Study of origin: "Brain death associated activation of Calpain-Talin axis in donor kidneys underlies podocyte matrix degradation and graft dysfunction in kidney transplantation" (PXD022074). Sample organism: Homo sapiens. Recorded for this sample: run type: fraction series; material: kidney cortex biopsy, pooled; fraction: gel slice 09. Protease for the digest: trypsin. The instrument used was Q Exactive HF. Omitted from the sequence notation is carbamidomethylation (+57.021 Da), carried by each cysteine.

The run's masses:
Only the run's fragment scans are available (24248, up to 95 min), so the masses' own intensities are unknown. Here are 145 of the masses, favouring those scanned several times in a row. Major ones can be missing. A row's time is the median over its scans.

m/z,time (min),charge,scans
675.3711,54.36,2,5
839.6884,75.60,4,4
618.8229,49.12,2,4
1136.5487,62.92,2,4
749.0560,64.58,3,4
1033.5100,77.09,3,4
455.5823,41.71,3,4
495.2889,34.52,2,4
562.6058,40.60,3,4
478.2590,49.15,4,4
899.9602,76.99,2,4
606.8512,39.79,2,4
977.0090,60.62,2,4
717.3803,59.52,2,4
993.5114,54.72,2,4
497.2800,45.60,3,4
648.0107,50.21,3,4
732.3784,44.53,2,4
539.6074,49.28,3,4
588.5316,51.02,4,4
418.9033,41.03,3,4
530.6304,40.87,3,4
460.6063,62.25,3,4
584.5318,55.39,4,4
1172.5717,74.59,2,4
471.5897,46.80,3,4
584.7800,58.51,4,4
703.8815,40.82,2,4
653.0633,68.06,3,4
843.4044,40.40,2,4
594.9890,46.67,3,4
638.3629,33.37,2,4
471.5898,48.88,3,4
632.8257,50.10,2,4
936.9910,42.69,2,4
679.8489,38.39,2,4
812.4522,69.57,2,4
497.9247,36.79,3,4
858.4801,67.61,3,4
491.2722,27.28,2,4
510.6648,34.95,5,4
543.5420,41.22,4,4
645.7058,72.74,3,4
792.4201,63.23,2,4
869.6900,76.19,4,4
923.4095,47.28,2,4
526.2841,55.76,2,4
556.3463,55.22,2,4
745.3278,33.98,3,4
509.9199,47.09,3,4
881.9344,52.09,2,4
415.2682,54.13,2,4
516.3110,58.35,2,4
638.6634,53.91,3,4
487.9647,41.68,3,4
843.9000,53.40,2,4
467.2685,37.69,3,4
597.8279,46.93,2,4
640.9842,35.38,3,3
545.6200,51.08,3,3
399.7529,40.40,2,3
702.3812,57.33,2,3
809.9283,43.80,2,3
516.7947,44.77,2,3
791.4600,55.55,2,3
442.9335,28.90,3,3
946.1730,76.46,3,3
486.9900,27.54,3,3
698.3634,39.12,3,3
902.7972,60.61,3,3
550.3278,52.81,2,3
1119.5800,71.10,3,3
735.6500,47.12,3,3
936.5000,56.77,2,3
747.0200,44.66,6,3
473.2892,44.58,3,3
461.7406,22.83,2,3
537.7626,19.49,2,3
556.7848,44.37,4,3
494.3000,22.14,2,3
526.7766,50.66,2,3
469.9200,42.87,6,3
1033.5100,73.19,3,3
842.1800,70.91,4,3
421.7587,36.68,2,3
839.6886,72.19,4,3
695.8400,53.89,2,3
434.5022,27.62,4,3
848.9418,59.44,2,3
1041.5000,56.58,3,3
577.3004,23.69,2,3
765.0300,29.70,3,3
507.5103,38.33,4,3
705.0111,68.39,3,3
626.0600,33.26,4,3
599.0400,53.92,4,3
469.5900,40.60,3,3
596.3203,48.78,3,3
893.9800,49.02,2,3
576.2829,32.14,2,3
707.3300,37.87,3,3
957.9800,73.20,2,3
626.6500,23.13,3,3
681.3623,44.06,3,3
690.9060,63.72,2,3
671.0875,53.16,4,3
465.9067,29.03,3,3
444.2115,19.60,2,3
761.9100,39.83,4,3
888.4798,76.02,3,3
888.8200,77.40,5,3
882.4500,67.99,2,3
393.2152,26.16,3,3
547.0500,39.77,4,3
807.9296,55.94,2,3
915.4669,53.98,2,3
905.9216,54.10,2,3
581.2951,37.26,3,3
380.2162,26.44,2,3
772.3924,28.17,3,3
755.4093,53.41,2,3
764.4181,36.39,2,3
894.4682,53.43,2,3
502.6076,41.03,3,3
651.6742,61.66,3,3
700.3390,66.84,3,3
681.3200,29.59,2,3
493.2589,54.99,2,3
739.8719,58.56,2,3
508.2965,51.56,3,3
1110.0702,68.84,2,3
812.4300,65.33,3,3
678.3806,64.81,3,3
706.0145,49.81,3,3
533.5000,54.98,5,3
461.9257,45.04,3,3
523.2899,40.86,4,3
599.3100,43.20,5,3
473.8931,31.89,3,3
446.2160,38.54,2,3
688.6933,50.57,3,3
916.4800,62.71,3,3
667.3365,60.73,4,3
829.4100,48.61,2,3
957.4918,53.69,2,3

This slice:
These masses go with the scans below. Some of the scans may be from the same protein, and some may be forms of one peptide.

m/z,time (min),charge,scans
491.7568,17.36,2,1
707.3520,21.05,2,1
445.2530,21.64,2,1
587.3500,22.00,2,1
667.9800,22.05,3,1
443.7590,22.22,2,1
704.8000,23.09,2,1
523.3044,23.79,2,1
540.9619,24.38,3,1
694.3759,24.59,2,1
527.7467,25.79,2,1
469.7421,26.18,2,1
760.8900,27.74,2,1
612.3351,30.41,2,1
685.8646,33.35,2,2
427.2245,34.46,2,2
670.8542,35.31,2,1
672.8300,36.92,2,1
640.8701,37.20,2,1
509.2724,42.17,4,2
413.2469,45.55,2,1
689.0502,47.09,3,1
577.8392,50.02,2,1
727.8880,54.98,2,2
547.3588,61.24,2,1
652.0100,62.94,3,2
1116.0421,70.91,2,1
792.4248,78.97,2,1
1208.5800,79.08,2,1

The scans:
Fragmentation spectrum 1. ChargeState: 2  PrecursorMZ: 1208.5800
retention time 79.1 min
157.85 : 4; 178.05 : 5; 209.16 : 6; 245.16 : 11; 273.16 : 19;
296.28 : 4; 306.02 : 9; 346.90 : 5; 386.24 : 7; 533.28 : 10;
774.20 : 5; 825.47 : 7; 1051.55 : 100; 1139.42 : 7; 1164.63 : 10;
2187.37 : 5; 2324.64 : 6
What it could be:
#1 [Delta:H(2)C(2)]-VFIM[Oxidation]DSCDELIPEYLNFIR 40%
Peaks accounted for: 245.16 a2, 273.16 b2, 386.24 b3, 533.28 b4, 1051.55 y8, 1139.42 b9, 1164.63 y9

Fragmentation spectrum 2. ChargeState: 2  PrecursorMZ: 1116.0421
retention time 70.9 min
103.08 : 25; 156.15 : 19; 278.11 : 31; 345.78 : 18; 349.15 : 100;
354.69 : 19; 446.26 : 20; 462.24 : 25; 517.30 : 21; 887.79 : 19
What it could be:
#1 YNALVMSAFNNDAGFVAALDK 90%
Peaks accounted for: 278.11 b2, 349.15 b3, 446.26 y4, 462.24 b4, 517.30 y5

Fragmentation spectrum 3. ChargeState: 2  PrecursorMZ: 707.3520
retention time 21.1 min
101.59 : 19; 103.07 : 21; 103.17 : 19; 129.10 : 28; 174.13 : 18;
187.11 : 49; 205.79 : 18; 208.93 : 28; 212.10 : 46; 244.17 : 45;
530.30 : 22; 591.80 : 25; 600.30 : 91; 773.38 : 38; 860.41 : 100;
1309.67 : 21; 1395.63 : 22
What it could be:
#1 DVPNKSGADGQTPK 90%
Peaks accounted for: 129.10 y1-H2O, 187.11 a2, 212.10 internal-PN, 244.17 y2, 530.30 y5, 591.80 y12-NH3 2+, 600.30 y12 2+, 773.38 y8, 860.41 y9

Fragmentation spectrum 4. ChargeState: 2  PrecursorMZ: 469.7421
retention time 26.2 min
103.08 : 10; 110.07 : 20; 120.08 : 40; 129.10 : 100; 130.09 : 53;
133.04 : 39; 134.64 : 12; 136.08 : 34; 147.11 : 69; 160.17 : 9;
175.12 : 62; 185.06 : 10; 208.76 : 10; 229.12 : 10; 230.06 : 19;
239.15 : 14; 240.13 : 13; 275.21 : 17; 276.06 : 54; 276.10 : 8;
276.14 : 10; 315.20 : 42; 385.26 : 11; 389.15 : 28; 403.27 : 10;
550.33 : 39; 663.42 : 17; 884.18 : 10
What it could be:
#1 CDLFQKK 99%
Peaks accounted for: 120.08 imm. F, 129.10 y1-H2O, 130.09 y1-NH3, 133.04 a1, 147.11 y1, 229.12 internal-DL, 275.21 y2, 276.06 b2, 276.14 internal-FQ, 385.26 y3-H2O, 389.15 b3, 403.27 y3, 550.33 y4, 663.42 y5

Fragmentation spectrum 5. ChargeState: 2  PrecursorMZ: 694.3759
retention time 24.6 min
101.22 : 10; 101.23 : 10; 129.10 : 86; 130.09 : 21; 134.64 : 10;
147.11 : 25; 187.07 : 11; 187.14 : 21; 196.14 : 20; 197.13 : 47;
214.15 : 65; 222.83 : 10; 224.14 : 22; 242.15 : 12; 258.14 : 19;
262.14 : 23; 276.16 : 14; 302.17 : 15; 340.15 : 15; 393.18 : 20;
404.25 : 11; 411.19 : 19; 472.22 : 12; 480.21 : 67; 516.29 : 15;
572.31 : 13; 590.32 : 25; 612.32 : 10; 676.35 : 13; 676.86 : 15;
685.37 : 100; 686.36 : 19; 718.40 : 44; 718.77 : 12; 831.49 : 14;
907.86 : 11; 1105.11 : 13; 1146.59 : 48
What it could be:
#1 QLDAEIKADKEK 99%
Peaks accounted for: 129.10 y1-H2O, 130.09 y1-NH3, 147.11 y1, 187.07 internal-DA, 214.15 a2, 224.14 b2-H2O, 242.15 b2, 258.14 y2-H2O, 276.16 y2, 340.15 b3-NH3, 404.25 y3, 411.19 b4-NH3, 516.29 y9 2+, 572.31 y5-H2O, 590.32 y5, 612.32 b11-H2O 2+, 685.37 prec-H2O 2+, 718.40 y6, 831.49 y7, 1146.59 y10

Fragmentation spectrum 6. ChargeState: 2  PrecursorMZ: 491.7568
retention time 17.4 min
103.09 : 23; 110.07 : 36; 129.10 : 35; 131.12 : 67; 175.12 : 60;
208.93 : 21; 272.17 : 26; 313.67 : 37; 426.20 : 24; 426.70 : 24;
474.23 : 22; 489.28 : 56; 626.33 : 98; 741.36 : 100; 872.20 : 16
What it could be:
#1 LQDHGKER 98%
Peaks accounted for: 110.07 imm. H, 175.12 y1, 313.67 y5 2+, 426.20 y7-H2O 2+, 426.70 y7-NH3 2+, 489.28 y4, 626.33 y5, 741.36 y6

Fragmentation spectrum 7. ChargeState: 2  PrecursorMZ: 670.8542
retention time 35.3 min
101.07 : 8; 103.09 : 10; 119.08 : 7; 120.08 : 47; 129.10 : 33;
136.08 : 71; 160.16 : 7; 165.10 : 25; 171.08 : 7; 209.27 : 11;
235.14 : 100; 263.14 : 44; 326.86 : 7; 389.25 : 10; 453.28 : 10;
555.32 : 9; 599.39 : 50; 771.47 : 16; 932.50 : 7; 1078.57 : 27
What it could be:
#1 YVFCTAPINKK 90%
Peaks accounted for: 120.08 imm. F, 129.10 y1-H2O, 136.08 imm. Y, 235.14 a2, 263.14 b2, 389.25 y3, 453.28 internal-PINK, 599.39 y5, 771.47 y7, 1078.57 y9

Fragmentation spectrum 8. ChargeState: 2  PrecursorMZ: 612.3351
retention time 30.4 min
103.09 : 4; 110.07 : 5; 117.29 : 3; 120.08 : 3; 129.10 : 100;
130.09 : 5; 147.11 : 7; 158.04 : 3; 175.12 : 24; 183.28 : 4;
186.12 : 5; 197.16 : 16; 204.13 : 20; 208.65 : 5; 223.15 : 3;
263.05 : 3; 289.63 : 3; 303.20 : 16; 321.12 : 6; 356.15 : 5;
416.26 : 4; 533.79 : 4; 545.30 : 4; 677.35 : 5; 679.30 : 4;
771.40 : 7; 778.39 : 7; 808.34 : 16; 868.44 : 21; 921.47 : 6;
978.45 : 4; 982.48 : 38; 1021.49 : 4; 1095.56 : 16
What it could be:
#1 KIGFTGSTEVGK 99%
Peaks accounted for: 120.08 imm. F, 129.10 y1-H2O, 130.09 y1-NH3, 147.11 y1, 186.12 y2-H2O, 204.13 y2, 303.20 y3, 677.35 y7, 778.39 y8, 921.47 b9, 982.48 y10, 1095.56 y11

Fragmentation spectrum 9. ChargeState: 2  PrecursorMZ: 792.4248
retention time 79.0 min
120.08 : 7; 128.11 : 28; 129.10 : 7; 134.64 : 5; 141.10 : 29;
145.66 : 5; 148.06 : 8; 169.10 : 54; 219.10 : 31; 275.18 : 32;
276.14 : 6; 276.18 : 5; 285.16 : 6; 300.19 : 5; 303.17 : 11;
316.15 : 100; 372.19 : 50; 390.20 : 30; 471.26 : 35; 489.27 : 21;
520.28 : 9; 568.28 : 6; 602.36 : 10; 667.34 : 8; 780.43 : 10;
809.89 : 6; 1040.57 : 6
What it could be:
#1 [Acetyl]-LFSVIFKYEVPAE 90%
Peaks accounted for: 120.08 imm. F, 128.11 a1, 141.10 internal-PA-CO, 148.06 y1, 169.10 internal-PA, 219.10 y2, 275.18 a2, 285.16 b2-H2O, 300.19 internal-SVI, 303.17 b2, 316.15 y3, 372.19 b3-H2O, 390.20 b3, 471.26 b4-H2O, 489.27 b4, 520.28 internal-KYEV, 568.28 internal-FKYE, 602.36 b5, 1040.57 b8

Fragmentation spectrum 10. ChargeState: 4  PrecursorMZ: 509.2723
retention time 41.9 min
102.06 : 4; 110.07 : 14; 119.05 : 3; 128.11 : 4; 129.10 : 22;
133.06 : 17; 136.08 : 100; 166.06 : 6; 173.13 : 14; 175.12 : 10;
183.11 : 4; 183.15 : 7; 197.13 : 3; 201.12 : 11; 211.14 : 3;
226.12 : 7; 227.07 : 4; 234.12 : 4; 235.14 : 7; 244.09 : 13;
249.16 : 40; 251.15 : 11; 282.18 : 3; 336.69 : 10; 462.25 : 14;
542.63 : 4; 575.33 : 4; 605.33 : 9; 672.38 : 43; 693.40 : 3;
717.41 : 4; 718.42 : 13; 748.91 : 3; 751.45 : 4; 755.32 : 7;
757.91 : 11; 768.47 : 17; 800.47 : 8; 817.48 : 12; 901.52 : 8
What it could be:
#1 YIDQEELNKTKPIWTR 99%
Peaks accounted for: 102.06 imm. E, 136.08 imm. Y, 175.12 y1, 183.15 internal-PI-CO, 211.14 internal-PI, 244.09 internal-DQ, 249.16 a2, 336.69 y5 2+, 462.25 y3, 575.33 y4, 672.38 y5, 693.40 y11 2+, 748.91 y12-H2O 2+, 757.91 y12 2+, 800.47 y6, 901.52 y7

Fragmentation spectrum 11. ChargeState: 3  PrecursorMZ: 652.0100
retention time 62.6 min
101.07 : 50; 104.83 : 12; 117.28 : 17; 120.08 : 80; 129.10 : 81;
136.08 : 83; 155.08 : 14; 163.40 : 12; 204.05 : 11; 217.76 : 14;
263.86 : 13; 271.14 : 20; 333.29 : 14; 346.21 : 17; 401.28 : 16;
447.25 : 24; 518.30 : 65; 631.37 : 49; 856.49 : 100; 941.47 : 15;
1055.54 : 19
What it could be: no confident match

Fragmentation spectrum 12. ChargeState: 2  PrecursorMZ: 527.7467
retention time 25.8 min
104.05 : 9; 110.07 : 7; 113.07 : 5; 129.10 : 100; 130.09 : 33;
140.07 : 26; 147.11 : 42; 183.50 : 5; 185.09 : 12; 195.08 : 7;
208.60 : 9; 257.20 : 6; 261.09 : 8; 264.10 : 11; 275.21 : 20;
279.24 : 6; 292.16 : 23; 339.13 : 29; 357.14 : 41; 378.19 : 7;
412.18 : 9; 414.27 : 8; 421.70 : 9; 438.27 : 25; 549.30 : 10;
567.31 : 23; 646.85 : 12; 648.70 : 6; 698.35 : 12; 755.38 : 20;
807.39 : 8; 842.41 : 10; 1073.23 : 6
What it could be:
#1 [Gln->pyro-Glu]-QTSGMEYKK 99%
Peaks accounted for: 104.05 imm. M, 129.10 y1-H2O, 130.09 y1-NH3, 147.11 y1, 185.09 a2, 195.08 b2-H2O, 257.20 y2-H2O, 261.09 internal-ME, 275.21 y2, 292.16 internal-YK, 339.13 b4-H2O, 357.14 b4, 378.19 y6 2+, 421.70 y7 2+, 438.27 y3, 549.30 y4-H2O, 567.31 y4, 698.35 y5, 755.38 y6, 842.41 y7

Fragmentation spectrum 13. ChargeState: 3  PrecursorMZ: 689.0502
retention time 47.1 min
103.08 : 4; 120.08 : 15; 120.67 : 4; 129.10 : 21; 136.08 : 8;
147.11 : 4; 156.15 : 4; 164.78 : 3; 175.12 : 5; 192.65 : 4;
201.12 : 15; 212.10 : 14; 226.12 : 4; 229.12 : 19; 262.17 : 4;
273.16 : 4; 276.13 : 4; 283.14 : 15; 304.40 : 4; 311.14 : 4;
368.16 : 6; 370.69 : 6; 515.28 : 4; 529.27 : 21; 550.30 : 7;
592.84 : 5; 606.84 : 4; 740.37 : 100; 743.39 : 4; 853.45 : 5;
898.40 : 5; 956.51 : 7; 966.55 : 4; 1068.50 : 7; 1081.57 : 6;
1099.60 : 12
What it could be:
#1 LDSGKELKIDIIPNPQER 90%
Peaks accounted for: 175.12 y1, 201.12 a2, 212.10 internal-PN, 226.12 internal-PQ, 229.12 b2, 273.16 internal-SGK, 370.69 y6 2+, 529.27 y4, 550.30 b10 2+, 606.84 b11 2+, 740.37 y6, 743.39 b7, 853.45 y7, 966.55 y8, 1081.57 y9, 1099.60 b10

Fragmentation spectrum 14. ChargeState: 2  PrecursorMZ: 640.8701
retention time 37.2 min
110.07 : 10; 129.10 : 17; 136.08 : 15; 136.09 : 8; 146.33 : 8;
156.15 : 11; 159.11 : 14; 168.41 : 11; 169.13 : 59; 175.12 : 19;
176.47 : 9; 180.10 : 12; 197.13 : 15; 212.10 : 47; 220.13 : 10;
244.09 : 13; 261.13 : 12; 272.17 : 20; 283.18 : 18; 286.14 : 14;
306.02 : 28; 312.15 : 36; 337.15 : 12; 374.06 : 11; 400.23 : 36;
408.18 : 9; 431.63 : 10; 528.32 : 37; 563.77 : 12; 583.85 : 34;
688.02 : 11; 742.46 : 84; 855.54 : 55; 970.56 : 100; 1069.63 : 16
What it could be:
#1 GGPVDLTLKQPR 99%
Peaks accounted for: 169.13 internal-PV-CO, 175.12 y1, 197.13 internal-PV, 212.10 b3, 272.17 y2, 312.15 internal-PVD, 400.23 y3, 408.18 b5-H2O, 528.32 y4, 583.85 y10 2+, 742.46 y6, 855.54 y7, 970.56 y8, 1069.63 y9

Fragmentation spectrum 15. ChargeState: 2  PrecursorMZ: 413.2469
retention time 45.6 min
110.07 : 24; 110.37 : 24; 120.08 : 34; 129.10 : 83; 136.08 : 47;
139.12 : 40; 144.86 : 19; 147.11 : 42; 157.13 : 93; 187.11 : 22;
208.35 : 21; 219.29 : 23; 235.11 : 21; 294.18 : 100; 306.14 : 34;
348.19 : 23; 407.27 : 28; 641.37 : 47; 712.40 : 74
What it could be:
#1 IAAYLFK 90%
Peaks accounted for: 120.08 imm. F, 129.10 y1-H2O, 136.08 imm. Y, 147.11 y1, 157.13 a2, 235.11 internal-AY, 294.18 y2, 306.14 internal-AAY, 348.19 y6-NH3 2+, 407.27 y3, 641.37 y5, 712.40 y6

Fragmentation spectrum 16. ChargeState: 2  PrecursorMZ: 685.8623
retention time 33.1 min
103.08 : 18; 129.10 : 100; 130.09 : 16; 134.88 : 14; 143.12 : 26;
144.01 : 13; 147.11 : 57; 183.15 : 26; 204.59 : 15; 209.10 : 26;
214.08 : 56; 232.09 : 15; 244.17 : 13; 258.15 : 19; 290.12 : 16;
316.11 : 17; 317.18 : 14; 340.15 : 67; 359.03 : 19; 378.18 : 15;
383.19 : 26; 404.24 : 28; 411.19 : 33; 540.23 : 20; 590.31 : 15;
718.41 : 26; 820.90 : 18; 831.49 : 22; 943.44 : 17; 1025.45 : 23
Against scan 5, this peptide measures about 17.03 Da lighter. Recurring here: scan 5's y1, y3, y5, y6 and y7.
What it could be:
#1 [Gln->pyro-Glu]-QLDAEIKADKEK 99%
Peaks accounted for: 129.10 y1-H2O, 130.09 y1-NH3, 147.11 y1, 258.15 y2-H2O, 316.11 internal-DAE, 340.15 b3, 383.19 a4, 404.24 y3, 411.19 b4, 540.23 b5, 590.31 y5, 718.41 y6, 831.49 y7

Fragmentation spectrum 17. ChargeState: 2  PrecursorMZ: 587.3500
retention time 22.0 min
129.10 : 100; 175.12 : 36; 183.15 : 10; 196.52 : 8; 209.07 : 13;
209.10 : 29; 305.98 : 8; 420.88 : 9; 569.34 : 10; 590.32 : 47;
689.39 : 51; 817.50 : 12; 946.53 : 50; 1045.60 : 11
What it could be:
#1 KVEKVTISNR 99%
Peaks accounted for: 175.12 y1, 590.32 y5, 689.39 y6, 946.53 y8, 1045.60 y9

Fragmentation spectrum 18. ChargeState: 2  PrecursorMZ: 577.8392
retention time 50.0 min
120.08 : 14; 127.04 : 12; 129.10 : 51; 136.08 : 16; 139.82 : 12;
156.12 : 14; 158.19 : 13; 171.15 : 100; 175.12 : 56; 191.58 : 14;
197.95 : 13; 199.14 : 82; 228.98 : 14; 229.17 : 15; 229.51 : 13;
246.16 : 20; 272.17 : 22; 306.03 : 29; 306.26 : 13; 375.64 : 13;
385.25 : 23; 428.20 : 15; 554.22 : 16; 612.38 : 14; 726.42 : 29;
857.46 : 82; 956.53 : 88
What it could be:
#1 VVVMNNILPR 99%
Peaks accounted for: 171.15 a2, 175.12 y1, 199.14 b2, 272.17 y2, 385.25 y3, 612.38 y5, 726.42 y6, 857.46 y7, 956.53 y8

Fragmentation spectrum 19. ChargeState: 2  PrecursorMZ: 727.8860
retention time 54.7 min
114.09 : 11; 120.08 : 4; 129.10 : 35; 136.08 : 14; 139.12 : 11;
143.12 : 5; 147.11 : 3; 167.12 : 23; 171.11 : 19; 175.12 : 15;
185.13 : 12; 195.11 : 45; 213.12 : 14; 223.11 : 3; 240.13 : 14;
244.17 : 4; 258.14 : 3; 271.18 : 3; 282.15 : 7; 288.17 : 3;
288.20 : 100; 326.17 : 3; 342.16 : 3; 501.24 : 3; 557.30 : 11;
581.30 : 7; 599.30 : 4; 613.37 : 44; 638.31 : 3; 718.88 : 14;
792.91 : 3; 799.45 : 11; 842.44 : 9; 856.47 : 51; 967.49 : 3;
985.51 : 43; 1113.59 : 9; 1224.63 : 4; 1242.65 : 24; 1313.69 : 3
What it could be:
#1 LGLSNGGQIPDDLR 40%
Peaks accounted for: 143.12 a2, 171.11 b2, 175.12 y1, 240.13 internal-GLS-H2O, 258.14 internal-GLS, 271.18 y2-NH3, 288.20 y2, 326.17 internal-IPD, 501.24 y4-NH3, 581.30 b7-H2O, 599.30 b7, 718.88 prec-H2O 2+, 856.47 y7

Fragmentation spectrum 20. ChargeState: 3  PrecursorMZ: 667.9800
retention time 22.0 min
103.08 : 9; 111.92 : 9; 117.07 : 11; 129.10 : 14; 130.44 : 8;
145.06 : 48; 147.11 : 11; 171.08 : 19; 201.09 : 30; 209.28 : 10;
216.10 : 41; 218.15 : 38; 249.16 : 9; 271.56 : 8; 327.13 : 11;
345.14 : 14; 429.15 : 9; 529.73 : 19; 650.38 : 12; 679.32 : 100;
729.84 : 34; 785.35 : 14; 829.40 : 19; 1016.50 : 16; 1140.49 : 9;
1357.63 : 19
What it could be:
#1 SGAEAQTPEDSPNRSGAEAK 90%
Peaks accounted for: 117.07 a2, 129.10 y1-H2O, 145.06 b2, 147.11 y1, 201.09 internal-AE, 216.10 b3, 218.15 y2, 327.13 b4-H2O, 345.14 b4, 679.32 y13 2+, 729.84 y14 2+, 829.40 y16 2+, 1016.50 y10, 1357.63 y13

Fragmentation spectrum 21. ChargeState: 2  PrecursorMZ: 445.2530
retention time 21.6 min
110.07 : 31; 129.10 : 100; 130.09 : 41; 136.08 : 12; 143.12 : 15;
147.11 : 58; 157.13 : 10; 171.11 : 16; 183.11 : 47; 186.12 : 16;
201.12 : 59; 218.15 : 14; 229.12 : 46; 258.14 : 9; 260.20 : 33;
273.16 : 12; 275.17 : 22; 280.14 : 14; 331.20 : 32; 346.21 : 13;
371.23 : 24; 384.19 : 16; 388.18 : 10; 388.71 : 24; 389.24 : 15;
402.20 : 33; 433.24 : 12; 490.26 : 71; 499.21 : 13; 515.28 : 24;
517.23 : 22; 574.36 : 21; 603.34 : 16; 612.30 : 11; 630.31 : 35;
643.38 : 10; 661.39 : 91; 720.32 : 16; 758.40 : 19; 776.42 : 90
What it could be:
#1 LDSGKELK 99%
Peaks accounted for: 129.10 y1-H2O, 130.09 y1-NH3, 147.11 y1, 186.12 internal-GK, 201.12 a2, 229.12 b2, 258.14 internal-KE, 260.20 y2, 273.16 internal-SGK, 331.20 y6 2+, 371.23 y3-H2O, 388.18 internal-DSGK, 388.71 y7 2+, 389.24 y3, 402.20 internal-SGKE, 574.36 y5, 612.30 b6-H2O, 630.31 b6, 643.38 y6-H2O, 661.39 y6, 758.40 y7-H2O, 776.42 y7

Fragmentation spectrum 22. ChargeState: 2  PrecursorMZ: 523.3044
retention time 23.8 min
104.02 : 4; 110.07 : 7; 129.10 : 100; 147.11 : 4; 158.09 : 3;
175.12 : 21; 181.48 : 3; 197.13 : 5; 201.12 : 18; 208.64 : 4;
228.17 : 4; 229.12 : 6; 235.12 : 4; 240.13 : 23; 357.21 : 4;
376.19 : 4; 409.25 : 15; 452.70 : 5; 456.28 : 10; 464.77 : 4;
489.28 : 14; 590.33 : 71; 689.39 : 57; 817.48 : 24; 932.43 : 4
Compared with scan 17, this peptide measures about 128.09 Da lighter. The peaks in common include that scan's y1, y5 and y6.
What it could be:
#1 VEKVTISNR 99%
Peaks accounted for: 158.09 y1-NH3, 175.12 y1, 201.12 a2, 228.17 internal-KV, 229.12 b2, 357.21 b3, 376.19 y3, 409.25 y7 2+, 456.28 b4, 464.77 y8-H2O 2+, 489.28 y4, 590.33 y5, 689.39 y6, 817.48 y7

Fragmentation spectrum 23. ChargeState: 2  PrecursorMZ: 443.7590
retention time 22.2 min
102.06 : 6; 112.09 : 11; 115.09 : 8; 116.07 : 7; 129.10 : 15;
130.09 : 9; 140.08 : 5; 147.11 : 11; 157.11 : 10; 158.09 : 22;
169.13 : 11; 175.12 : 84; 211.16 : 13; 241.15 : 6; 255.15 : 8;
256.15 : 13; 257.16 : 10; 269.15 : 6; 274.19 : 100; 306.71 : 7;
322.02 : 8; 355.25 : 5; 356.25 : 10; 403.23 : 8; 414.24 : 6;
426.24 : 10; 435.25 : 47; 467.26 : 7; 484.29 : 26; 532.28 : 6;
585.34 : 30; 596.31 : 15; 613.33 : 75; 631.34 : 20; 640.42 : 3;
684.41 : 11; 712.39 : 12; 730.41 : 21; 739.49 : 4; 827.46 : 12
What it could be:
#1 RVVEEVR 99%
Peaks accounted for: 102.06 imm. E, 112.09 imm. R-NH3, 157.11 y1-H2O, 158.09 y1-NH3, 175.12 y1, 257.16 y2-NH3, 274.19 y2, 355.25 b3, 403.23 y3, 435.25 prec-NH3 2+, 467.26 b4-NH3, 484.29 b4, 532.28 y4, 585.34 a5, 596.31 b5-NH3, 613.33 b5, 631.34 y5, 730.41 y6

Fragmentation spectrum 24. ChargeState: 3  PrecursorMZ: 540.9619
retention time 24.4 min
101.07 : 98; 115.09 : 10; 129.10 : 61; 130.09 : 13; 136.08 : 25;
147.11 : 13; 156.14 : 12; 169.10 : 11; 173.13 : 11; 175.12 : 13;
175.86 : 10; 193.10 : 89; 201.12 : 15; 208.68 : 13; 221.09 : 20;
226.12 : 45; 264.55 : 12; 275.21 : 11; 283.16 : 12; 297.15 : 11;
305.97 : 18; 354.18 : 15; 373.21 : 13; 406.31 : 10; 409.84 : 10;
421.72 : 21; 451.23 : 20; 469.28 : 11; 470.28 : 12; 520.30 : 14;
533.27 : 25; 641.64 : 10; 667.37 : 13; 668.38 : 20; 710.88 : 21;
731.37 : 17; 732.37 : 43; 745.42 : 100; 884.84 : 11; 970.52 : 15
What it could be:
#1 LSPAQGPPQPQSSAKK 90%
Peaks accounted for: 101.07 imm. Q, 129.10 y1-H2O, 130.09 y1-NH3, 147.11 y1, 173.13 a2, 201.12 b2, 275.21 y2, 297.15 internal-PAQ, 354.18 internal-QPQ, 373.21 y7 2+, 451.23 internal-PQPQ, 520.30 y5, 710.88 y14 2+, 731.37 b8-NH3, 745.42 y7, 970.52 y9

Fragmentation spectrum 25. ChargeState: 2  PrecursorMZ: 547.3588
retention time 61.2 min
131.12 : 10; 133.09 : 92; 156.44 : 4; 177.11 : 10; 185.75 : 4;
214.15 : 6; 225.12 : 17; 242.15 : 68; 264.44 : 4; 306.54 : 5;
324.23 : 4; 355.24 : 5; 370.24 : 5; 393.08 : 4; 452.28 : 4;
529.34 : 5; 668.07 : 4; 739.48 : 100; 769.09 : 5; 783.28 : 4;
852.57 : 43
What it could be:
#1 IQLPIIQLR 99%
Peaks accounted for: 214.15 a2, 225.12 b2-NH3, 242.15 b2, 324.23 internal-LPI, 355.24 b3, 370.24 y6 2+, 452.28 b4, 529.34 y4, 739.48 y6, 852.57 y7

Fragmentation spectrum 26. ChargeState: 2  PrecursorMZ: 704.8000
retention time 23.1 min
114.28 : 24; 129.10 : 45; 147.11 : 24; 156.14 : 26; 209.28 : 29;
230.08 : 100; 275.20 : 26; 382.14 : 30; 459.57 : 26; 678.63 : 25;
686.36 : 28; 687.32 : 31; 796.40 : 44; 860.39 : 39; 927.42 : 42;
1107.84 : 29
What it could be:
#1 DNSTMGYM[Oxidation]M[Oxidation]AKK 75%
#2 DNSTM[Oxidation]GYM[Oxidation]MAKK 5%
Too few site-determining ions to place the modification firmly.
Peaks accounted for (top candidate): 129.10 y1-H2O, 147.11 y1, 230.08 b2, 275.20 y2, 796.40 y7-CH4SO, 860.39 y7

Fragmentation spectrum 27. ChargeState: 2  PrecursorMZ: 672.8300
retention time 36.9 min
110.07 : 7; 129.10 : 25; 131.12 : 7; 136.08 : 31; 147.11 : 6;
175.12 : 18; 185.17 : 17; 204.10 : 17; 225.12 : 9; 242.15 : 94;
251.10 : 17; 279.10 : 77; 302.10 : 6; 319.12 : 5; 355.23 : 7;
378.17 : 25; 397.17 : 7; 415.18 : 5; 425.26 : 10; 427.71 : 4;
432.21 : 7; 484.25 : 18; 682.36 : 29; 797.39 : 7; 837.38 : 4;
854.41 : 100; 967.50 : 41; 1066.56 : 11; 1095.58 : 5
What it could be:
#1 YDVIGDQEHLR 99%
Peaks accounted for: 110.07 imm. H, 136.08 imm. Y, 175.12 y1, 251.10 a2, 279.10 b2, 378.17 b3, 425.26 y3, 484.25 y8 2+, 682.36 y5, 797.39 y6, 837.38 y7-NH3, 854.41 y7, 967.50 y8, 1066.56 y9

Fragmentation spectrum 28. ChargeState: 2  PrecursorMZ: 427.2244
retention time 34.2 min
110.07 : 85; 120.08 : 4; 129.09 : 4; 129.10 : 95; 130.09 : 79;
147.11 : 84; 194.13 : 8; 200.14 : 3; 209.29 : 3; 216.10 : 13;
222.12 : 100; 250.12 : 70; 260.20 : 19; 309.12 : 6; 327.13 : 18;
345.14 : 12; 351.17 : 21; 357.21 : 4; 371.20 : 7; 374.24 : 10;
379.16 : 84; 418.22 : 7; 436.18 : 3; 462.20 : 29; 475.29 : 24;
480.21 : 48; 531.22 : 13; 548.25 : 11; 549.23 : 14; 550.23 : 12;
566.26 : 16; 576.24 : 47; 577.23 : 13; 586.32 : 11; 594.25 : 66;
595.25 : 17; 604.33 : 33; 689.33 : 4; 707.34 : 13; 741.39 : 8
What it could be:
#1 QYTSNIK 65%
Peaks accounted for: 129.10 y1-H2O, 130.09 y1-NH3, 147.11 y1, 260.20 y2, 357.21 y3-NH3, 374.24 y3, 418.22 prec-H2O 2+, 462.20 b4-H2O, 480.21 b4, 566.26 a5, 576.24 b5-H2O, 594.25 b5, 689.33 b6-H2O, 707.34 b6

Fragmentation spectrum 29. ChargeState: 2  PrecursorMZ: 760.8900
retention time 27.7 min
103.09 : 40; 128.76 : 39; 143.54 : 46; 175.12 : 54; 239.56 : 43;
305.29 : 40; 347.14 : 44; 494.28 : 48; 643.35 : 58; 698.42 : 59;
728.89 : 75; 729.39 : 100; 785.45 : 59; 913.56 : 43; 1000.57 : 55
What it could be:
#1 M[Oxidation]AQSSSKSPELLAR 90%
Peaks accounted for: 175.12 y1, 347.14 b3, 643.35 y12-NH3 2+, 698.42 y6, 728.89 prec-CH4SO 2+, 729.39 prec-CH4SO 2+ iso1, 785.45 y7, 913.56 y8, 1000.57 y9

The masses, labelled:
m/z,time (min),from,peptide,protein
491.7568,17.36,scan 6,LQDHGKER,WDR91
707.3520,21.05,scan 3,DVPNKSGADGQTPK,TGOLN2
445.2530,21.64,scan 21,LDSGKELK,HSP90AB1 (or a close relative)
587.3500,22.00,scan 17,KVEKVTISNR,HSP90AB1 (or a close relative)
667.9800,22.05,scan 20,SGAEAQTPEDSPNRSGAEAK,TGOLN2
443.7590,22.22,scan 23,RVVEEVR,ALDH1L1 (or a close relative)
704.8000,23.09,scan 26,DNSTMGYM[Oxidation]M[Oxidation]AKK (site uncertain),HSP90AB1 (or a close relative)
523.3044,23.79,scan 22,VEKVTISNR,HSP90AB1 (or a close relative)
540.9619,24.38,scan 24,LSPAQGPPQPQSSAKK,WDR91
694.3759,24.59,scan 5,QLDAEIKADKEK,WDR91
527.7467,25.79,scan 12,[Gln->pyro-Glu]-QTSGMEYKK,CANX
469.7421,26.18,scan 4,CDLFQKK,MST1
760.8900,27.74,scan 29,M[Oxidation]AQSSSKSPELLAR,CUL1
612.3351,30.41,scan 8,KIGFTGSTEVGK,ALDH1L1
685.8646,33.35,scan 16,[Gln->pyro-Glu]-QLDAEIKADKEK,WDR91
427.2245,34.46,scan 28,QYTSNIK (uncertain),"SEC14L1, if the peptide is right"
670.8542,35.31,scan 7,YVFCTAPINKK,SUPV3L1
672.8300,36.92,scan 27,YDVIGDQEHLR,RAP1GAP
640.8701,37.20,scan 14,GGPVDLTLKQPR,CHUK
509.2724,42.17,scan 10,YIDQEELNKTKPIWTR,HSP90AB1 (or a close relative)
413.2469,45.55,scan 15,IAAYLFK,CLTC
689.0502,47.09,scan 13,LDSGKELKIDIIPNPQER,HSP90AB1 (or a close relative)
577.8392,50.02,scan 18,VVVMNNILPR,PIP5K1C
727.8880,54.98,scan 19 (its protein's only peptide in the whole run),LGLSNGGQIPDDLR (only a guess),"PEX1, if the peptide is right (rests on one peptide)"
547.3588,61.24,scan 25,IQLPIIQLR,CHUK
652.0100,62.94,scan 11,not assigned,-
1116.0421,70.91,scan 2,YNALVMSAFNNDAGFVAALDK,CUL1
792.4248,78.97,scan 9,[Acetyl]-LFSVIFKYEVPAE,PANK4
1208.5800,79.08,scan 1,[Delta:H(2)C(2)]-VFIM[Oxidation]DSCDELIPEYLNFIR (only a guess),"HSP90AB1, if the peptide is right"

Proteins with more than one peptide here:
- Scans 2 and 29: 2 peptides of Cullin-1 (CUL1, Q13616). These scans cover residues 377-397 and 411-424 of its 776 residues.
- Scans 3 and 20: 2 peptides of Trans-Golgi network integral membrane protein 2 (TGOLN2, O43493). These scans cover residues 140-159 and 177-190 of its 437 residues.
- Scans 5, 6, 16 and 24: 3 peptides of WD repeat-containing protein 91 (WDR91, A4D1P6). These scans cover residues 27-38, 276-291 and 333-340 of its 747 residues.
- Scans 8 and 23: 2 peptides of Cytosolic 10-formyltetrahydrofolate dehydrogenase (ALDH1L1, O75891). These scans cover residues 645-656 and 726-732 of its 902 residues. 1 of the peptides could also come from a close relative.
- Scans 10, 13, 17, 21, 22 and 26: 6 peptides of Heat shock protein HSP 90-beta (HSP90AB1, P08238). These scans cover residues 65-82, 276-291, 574-583 and 613-624 of its 724 residues. Each could also come from a close relative. Scan 1 may belong here too.
- Scans 14 and 25: 2 peptides of Inhibitor of nuclear factor kappa-B kinase subunit alpha (CHUK, O15111). These scans cover residues 288-299 and 416-424 of its 745 residues.